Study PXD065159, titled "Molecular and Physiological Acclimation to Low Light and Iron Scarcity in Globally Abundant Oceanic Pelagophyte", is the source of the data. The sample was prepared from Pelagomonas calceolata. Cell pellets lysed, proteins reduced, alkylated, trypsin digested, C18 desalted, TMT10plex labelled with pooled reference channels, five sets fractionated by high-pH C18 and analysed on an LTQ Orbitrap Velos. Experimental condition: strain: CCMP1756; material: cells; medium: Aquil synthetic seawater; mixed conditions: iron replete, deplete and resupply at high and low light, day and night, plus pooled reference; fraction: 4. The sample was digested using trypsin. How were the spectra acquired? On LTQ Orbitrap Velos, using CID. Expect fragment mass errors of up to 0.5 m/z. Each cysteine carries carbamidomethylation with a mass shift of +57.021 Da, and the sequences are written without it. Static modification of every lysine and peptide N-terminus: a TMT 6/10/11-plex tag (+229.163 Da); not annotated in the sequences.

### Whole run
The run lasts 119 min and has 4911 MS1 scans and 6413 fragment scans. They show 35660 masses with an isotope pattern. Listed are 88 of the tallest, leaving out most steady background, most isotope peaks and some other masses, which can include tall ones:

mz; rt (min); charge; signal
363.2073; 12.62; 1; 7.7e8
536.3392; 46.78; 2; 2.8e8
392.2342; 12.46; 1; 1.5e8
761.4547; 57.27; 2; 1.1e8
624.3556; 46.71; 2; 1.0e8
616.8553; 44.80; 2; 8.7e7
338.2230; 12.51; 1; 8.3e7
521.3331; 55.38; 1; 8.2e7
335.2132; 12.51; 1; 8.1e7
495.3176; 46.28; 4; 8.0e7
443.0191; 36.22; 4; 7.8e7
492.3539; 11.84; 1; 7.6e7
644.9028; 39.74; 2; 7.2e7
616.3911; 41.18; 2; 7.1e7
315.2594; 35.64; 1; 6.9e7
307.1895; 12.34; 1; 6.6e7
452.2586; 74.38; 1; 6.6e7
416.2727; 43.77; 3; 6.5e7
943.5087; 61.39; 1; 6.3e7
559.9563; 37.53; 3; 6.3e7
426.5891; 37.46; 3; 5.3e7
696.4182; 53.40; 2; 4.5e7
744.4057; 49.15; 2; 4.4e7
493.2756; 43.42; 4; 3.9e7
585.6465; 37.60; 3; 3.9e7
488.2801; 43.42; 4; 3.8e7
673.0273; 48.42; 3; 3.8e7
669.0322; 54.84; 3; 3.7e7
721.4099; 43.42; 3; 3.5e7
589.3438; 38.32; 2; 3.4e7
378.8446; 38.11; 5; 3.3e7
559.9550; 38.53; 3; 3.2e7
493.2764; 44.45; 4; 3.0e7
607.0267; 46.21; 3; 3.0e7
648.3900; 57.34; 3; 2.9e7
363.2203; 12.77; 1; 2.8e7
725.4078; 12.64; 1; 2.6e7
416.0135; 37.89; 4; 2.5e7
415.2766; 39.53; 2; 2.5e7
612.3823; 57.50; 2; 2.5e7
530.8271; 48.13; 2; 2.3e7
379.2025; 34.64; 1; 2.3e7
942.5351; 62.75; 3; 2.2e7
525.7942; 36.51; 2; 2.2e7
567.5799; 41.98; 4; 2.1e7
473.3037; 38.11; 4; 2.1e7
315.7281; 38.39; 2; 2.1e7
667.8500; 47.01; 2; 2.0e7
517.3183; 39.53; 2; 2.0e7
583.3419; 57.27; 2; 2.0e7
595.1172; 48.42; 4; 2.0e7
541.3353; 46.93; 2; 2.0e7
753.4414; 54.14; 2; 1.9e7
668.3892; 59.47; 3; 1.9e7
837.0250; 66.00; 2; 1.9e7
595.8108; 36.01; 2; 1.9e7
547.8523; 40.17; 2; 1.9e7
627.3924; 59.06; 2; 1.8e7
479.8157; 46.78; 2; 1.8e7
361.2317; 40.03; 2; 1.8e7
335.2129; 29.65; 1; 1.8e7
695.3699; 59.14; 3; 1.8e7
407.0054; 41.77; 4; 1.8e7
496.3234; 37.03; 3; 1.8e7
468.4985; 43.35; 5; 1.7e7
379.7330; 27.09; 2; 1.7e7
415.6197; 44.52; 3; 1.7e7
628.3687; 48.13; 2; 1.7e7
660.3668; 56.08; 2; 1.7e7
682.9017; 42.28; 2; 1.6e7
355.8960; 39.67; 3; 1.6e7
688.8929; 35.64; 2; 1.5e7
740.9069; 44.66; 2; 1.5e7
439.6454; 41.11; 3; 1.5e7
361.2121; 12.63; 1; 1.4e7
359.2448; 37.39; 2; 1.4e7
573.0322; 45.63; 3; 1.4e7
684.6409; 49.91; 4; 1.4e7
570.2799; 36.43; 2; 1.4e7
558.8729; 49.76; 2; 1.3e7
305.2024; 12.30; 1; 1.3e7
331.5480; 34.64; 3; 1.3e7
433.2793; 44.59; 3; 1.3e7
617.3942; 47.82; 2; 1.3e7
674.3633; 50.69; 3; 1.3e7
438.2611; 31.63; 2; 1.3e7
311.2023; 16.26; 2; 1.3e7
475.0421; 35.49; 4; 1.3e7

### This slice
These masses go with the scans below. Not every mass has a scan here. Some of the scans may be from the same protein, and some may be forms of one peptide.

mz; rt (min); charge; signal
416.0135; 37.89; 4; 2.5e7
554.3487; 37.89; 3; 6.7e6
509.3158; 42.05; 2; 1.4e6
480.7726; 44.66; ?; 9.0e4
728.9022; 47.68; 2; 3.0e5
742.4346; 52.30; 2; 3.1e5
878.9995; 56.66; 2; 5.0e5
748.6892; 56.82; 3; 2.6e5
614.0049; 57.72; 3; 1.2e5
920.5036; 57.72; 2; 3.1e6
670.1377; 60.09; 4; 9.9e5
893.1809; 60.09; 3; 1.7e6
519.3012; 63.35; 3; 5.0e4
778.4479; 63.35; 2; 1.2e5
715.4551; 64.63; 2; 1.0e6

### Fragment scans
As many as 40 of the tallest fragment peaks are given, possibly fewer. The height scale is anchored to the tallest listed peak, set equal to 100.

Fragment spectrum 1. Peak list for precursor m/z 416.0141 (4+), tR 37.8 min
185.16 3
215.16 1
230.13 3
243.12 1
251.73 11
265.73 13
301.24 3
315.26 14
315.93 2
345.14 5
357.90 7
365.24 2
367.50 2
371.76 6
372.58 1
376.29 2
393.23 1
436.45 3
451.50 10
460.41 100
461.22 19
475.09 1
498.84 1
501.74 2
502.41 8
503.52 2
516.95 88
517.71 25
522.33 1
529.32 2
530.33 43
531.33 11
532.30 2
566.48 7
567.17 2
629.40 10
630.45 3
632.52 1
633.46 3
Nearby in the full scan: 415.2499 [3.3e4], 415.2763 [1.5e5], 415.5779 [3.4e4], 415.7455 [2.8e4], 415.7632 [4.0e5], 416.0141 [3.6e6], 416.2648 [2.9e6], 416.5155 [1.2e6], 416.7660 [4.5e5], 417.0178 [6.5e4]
Proposed sequence: YHVIEGKK - 99%
From: FAS1 domain-containing protein (PECAL_5P12250, A0A8J2SXL5)
Labelled peaks:
mz,ion
265.73,b2++
315.26,b3++
365.24,a1+
371.76,b4++
376.29,y1+
436.45,b5++
451.50,y4-H2O++
460.41,y4++
502.41,a2+
516.95,y5++
530.33,b2+
531.33,b2+ isotope
566.48,y6++
629.40,b3+
630.45,b3+ isotope

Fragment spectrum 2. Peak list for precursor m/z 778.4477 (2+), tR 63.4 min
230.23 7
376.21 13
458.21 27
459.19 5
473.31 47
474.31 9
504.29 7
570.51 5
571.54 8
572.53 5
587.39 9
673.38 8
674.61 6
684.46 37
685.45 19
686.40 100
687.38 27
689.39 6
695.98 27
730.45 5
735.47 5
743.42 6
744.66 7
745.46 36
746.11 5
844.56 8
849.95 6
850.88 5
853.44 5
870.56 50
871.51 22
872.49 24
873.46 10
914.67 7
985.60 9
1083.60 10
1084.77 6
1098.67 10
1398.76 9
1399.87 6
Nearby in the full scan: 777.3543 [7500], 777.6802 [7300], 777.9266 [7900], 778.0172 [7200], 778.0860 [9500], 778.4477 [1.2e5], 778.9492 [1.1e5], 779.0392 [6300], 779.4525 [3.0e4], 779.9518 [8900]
Proposed sequence: LDLDWPNPK - 99%
From: PAP-associated domain-containing protein (PCAL00307_LOCUS19393, A0A7S4A5C0)
Labelled peaks:
mz,ion
376.21,y1+
458.21,b2+
459.19,b2+ isotope
473.31,y2+
474.31,y2+ isotope
570.51,y3-NH3+
571.54,b3+
587.39,y3+
684.46,y4+
685.45,y4+ isotope
686.40,b4+
687.38,b4+ isotope
844.56,a5+
853.44,y5-NH3+
870.56,y5+
871.51,y5+ isotope
872.49,b5+
873.46,b5+ isotope
985.60,y6+
1083.60,b7+
1084.77,b7+ isotope
1098.67,y7+

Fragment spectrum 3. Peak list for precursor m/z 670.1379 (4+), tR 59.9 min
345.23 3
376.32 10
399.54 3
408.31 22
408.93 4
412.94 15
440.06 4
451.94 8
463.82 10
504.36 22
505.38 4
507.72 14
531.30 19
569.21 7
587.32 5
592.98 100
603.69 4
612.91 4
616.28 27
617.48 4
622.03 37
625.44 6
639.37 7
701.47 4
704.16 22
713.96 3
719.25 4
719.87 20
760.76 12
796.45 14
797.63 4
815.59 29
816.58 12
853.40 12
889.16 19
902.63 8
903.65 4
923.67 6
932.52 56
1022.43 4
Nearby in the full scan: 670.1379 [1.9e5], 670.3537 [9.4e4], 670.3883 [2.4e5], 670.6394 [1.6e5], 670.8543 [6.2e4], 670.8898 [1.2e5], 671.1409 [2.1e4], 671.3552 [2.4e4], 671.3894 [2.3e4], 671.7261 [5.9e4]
Proposed sequence: RPPEDPLTLSALANASPTLQK - 99%
From: PABP (PECAL_4P09310, A0A8J2WZE2)
Labelled peaks:
mz,ion
376.32,y1+
408.31,y5++
412.94,b5++
451.94,y6++
504.36,y2+
505.38,y2+ isotope
701.47,y4-NH3+
704.16,b11++
760.76,b12++
796.45,b13++ or a5+
815.59,y5+
816.58,y5+ isotope
853.40,b14++
902.63,y6+
903.65,y6+ isotope

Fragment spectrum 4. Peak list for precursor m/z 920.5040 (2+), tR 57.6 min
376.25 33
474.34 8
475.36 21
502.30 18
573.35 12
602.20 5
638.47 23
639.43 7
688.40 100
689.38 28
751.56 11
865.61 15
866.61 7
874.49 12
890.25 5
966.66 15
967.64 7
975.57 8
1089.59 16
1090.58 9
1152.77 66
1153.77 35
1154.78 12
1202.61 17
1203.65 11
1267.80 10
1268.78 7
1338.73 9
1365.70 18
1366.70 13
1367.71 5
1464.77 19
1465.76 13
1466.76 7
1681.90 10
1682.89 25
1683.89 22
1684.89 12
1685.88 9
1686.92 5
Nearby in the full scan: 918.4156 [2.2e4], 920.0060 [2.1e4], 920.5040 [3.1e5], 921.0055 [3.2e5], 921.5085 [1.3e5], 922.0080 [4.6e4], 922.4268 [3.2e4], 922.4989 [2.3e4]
Proposed sequence: SGQADWTNLYVK - 99%
From: PABP (PECAL_4P09310, A0A8J2WZE2)
Labelled peaks:
mz,ion
376.25,y1+
474.34,a3+
475.36,y2+
502.30,b3+
573.35,b4+
638.47,y3+
639.43,y3+ isotope
688.40,b5+
689.38,b5+ isotope
751.56,y4+
865.61,y5+
866.61,y5+ isotope
874.49,b6+
966.66,y6+
967.64,y6+ isotope
975.57,b7+
1089.59,b8+
1090.58,b8+ isotope
1152.77,y7+
1153.77,y7+ isotope
1202.61,b9+
1203.65,b9+ isotope
1267.80,y8+
1268.78,y8+ isotope
1338.73,y9+
1365.70,b10+
1366.70,b10+ isotope
1464.77,b11+
1465.76,b11+ isotope

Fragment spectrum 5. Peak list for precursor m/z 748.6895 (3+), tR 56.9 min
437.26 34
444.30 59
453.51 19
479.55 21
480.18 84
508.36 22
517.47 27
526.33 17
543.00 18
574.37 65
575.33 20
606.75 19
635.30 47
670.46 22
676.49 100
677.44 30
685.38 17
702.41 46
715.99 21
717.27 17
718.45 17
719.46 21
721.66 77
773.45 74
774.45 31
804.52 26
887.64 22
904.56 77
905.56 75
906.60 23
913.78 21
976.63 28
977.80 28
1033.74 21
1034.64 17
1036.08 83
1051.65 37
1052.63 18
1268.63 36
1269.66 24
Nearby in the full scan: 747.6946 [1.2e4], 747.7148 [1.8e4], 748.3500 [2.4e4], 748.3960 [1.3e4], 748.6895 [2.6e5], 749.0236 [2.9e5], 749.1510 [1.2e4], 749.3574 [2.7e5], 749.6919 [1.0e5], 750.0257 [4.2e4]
Proposed sequence: YSPVAGTAGCFMAQHFDR - 99%
From: Ubiquitin-like domain-containing protein (PECAL_2P16080, A0A8J2SBJ9)
Labelled peaks:
mz,ion
437.26,y3+
508.36,b9-H2O++
517.47,b9++
526.33,y8++
574.37,y4+
575.33,y4+ isotope
606.75,y9++
670.46,y11++
676.49,b4+
677.44,b4+ isotope
685.38,y5-NH3+
702.41,y5+
773.45,y6+
774.45,y6+ isotope
804.52,b6+
887.64,b7-H2O+
904.56,y7+ or b15++
976.63,b8+
1033.74,b9+
1034.64,b9+ isotope
1051.65,y8+
1052.63,y8+ isotope
1268.63,y10+
1269.66,y10+ isotope

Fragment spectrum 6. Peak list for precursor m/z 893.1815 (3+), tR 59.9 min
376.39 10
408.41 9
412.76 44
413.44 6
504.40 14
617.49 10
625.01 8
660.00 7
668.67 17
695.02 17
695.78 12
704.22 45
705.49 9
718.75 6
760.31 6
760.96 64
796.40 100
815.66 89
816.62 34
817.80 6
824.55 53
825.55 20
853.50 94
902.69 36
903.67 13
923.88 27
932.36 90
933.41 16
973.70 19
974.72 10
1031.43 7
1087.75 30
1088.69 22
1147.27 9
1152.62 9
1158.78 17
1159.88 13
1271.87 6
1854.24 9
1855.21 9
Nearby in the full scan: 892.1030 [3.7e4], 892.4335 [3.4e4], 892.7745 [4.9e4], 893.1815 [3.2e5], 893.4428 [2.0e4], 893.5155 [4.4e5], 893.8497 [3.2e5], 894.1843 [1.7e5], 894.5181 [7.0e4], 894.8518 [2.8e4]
Same neutral mass as scan 3, in a different charge state and at about the same time. Recurring here: that scan's b5++, b11++, b12++, y1+, y2+, y5+, y5++ and y6+.
Proposed sequence: RPPEDPLTLSALANASPTLQK - 99%
From: PABP (PECAL_4P09310, A0A8J2WZE2)
Labelled peaks:
mz,ion
376.39,y1+
408.41,y5++
412.76,b5++
504.40,y2+
617.49,y3+
625.01,b9++
668.67,b10++
695.02,b11-H2O++
704.22,b11++
718.75,y4+
760.31,b12++
796.40,b13++
815.66,y5+
816.62,y5+ isotope
824.55,b5+
825.55,b5+ isotope
902.69,y6+
903.67,y6+ isotope
932.36,b16++
973.70,y7+
974.72,y7+ isotope
1031.43,b18++
1087.75,y8+
1088.69,y8+ isotope
1158.78,y9+
1159.88,y9+ isotope
1271.87,y10+
1854.24,y16+
1855.21,y16+ isotope

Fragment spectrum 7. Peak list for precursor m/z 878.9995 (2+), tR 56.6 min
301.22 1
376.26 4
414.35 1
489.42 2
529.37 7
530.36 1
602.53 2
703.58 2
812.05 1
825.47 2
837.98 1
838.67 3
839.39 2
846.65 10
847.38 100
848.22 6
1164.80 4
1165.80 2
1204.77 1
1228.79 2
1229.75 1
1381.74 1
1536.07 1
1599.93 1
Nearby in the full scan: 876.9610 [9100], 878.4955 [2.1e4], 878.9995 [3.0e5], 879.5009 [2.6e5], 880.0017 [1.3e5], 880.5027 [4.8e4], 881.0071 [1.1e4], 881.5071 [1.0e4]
Proposed sequence: ALDTM[Oxidation]NYTLIK - 90%
From: PABP (PECAL_4P09310, A0A8J2WZE2)
Labelled peaks:
mz,ion
301.22,b1+
376.26,y1+
414.35,b2+
489.42,y2+
529.37,b3+
530.36,b3+ isotope
602.53,y3+
703.58,y4+
1228.79,y8+
1229.75,y8+ isotope
1381.74,b10+

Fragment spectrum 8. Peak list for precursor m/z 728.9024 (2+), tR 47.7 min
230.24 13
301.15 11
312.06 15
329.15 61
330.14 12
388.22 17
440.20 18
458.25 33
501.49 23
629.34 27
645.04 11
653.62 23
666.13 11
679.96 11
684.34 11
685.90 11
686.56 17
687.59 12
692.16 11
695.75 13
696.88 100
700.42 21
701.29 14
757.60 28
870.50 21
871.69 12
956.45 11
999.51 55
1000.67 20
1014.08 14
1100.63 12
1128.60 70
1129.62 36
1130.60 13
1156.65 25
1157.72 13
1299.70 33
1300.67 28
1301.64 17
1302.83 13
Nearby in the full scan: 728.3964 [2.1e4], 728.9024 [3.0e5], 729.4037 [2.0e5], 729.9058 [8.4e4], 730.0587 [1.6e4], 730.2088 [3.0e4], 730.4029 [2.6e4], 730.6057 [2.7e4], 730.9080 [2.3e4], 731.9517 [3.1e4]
Proposed sequence: ASLQQLEEPGR - 99%
From: PAP-associated domain-containing protein (PCAL00307_LOCUS19393, A0A7S4A5C0)
Labelled peaks:
mz,ion
301.15,b1+
312.06,y3-NH3+
329.15,y3+
388.22,b2+
440.20,y4-H2O+
458.25,y4+
629.34,b4+
700.42,y6+
870.50,b6+
871.69,b6+ isotope
956.45,y8+
999.51,b7+
1000.67,b7+ isotope
1100.63,a8+
1128.60,b8+
1129.62,b8+ isotope
1156.65,y10+
1157.72,y10+ isotope

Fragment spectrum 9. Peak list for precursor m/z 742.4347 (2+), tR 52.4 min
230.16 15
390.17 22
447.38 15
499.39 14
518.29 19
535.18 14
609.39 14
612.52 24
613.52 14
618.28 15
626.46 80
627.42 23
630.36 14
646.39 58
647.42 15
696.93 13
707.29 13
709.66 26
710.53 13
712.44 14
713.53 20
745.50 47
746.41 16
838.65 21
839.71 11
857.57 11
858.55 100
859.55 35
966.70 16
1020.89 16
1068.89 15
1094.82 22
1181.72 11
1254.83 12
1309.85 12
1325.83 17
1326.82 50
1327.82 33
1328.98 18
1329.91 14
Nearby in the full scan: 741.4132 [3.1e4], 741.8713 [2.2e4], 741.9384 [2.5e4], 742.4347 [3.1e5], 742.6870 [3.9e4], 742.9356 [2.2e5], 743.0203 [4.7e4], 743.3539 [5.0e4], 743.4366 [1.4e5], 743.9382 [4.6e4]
Proposed sequence: CQQVIPLIQR - 99%
From: Uncharacterized protein (PCAL00307_LOCUS6483, A0A6S8SZR9)
Labelled peaks:
mz,ion
390.17,b1+
518.29,b2+
609.39,y5-NH3+
618.28,a3+
626.46,y5+
627.42,y5+ isotope
646.39,b3+
647.42,b3+ isotope
745.50,b4+
746.41,b4+ isotope
838.65,y7+
839.71,y7+ isotope
858.55,b5+
859.55,b5+ isotope
966.70,y8+
1094.82,y9+
1181.72,b8+
1309.85,b9+

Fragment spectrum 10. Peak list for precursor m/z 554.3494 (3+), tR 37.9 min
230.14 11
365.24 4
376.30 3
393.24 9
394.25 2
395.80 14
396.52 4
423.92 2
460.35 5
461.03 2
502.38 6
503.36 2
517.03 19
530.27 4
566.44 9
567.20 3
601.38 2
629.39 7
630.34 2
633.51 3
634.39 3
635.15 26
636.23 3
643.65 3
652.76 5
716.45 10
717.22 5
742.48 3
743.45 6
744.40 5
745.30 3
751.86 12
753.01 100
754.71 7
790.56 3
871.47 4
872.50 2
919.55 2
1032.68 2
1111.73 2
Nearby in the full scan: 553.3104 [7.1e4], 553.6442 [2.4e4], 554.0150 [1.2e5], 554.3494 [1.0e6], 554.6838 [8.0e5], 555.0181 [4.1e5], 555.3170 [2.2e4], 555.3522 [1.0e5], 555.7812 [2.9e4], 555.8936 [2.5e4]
The same neutral mass as scan 1, at another charge and at about the same time. Shared peaks include that scan's b2+, b3+, y1+, y4++, y5++ and y6++.
Proposed sequence: YHVIEGKK - 99%
From: FAS1 domain-containing protein (PECAL_5P12250, A0A8J2SXL5)
Labelled peaks:
mz,ion
365.24,a1+
376.30,y1+
393.24,b1+
394.25,b1+ isotope
395.80,y3++
460.35,y4++
502.38,a2+
517.03,y5++
530.27,b2+
566.44,y6++
601.38,a3+
629.39,b3+
630.34,b3+ isotope
635.15,y7++
643.65,b7++
716.45,y2-NH3+
742.48,b4+
790.56,y3+
871.47,b5+
872.50,b5+ isotope
919.55,y4+
1032.68,y5+

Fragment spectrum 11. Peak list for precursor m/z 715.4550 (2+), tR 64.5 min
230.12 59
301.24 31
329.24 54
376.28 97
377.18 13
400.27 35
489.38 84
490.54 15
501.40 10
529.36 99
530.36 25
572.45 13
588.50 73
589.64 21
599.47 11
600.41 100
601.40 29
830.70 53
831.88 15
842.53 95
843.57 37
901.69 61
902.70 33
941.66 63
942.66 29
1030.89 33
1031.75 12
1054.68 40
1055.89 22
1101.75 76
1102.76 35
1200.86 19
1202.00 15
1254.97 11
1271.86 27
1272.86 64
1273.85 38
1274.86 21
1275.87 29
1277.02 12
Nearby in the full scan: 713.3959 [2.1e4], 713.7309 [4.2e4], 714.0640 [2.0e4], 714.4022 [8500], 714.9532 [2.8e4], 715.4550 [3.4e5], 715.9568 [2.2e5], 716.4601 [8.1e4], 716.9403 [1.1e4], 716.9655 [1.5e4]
Proposed sequence: VAEALEVLK - 99%
From: PABP (PECAL_4P09310, A0A8J2WZE2)
Labelled peaks:
mz,ion
301.24,a1+
329.24,b1+
376.28,y1+
377.18,y1+ isotope
400.27,b2+
489.38,y2+
490.54,y2+ isotope
501.40,a3+
529.36,b3+
530.36,b3+ isotope
572.45,a4+
588.50,y3+
589.64,y3+ isotope
600.41,b4+
601.40,b4+ isotope
830.70,y5+
831.88,y5+ isotope
842.53,b6+
843.57,b6+ isotope
901.69,y6+
902.70,y6+ isotope
941.66,b7+
942.66,b7+ isotope
1054.68,b8+
1101.75,y8+
1102.76,y8+ isotope

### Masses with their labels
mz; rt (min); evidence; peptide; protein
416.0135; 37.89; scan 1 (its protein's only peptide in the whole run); YHVIEGKK; FAS1 domain-containing protein (A0A8J2SXL5) (rests on one peptide)
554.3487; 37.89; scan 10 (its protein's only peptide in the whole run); YHVIEGKK; FAS1 domain-containing protein (A0A8J2SXL5) (rests on one peptide)
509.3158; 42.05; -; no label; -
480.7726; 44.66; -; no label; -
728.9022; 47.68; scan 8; ASLQQLEEPGR; PAP-associated domain-containing protein (A0A7S4A5C0)
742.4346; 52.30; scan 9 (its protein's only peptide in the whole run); CQQVIPLIQR; Uncharacterized protein (A0A6S8SZR9) (rests on one peptide)
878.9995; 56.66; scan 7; ALDTM[Oxidation]NYTLIK; PABP (A0A8J2WZE2)
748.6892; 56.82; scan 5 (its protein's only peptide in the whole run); YSPVAGTAGCFMAQHFDR; Ubiquitin-like domain-containing protein (A0A8J2SBJ9) (rests on one peptide)
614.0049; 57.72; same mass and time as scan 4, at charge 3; SGQADWTNLYVK; PABP (A0A8J2WZE2)
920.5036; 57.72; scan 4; SGQADWTNLYVK; PABP (A0A8J2WZE2)
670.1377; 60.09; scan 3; RPPEDPLTLSALANASPTLQK; PABP (A0A8J2WZE2)
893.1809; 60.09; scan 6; RPPEDPLTLSALANASPTLQK; PABP (A0A8J2WZE2)
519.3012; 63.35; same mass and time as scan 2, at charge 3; LDLDWPNPK; PAP-associated domain-containing protein (A0A7S4A5C0)
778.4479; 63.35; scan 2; LDLDWPNPK; PAP-associated domain-containing protein (A0A7S4A5C0)
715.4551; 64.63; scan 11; VAEALEVLK; PABP (A0A8J2WZE2)

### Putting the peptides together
- Scans 2 and 8: 2 peptides of PAP-associated domain-containing protein (PCAL00307_LOCUS19393, A0A7S4A5C0). These scans cover residues 387-397 and 810-818 of its 975 residues.
- Scans 3, 4, 6, 7 and 11: 4 peptides of PABP (PECAL_4P09310, A0A8J2WZE2). These scans cover residues 69-79, 182-193, 663-683 and 731-739 of its 752 residues.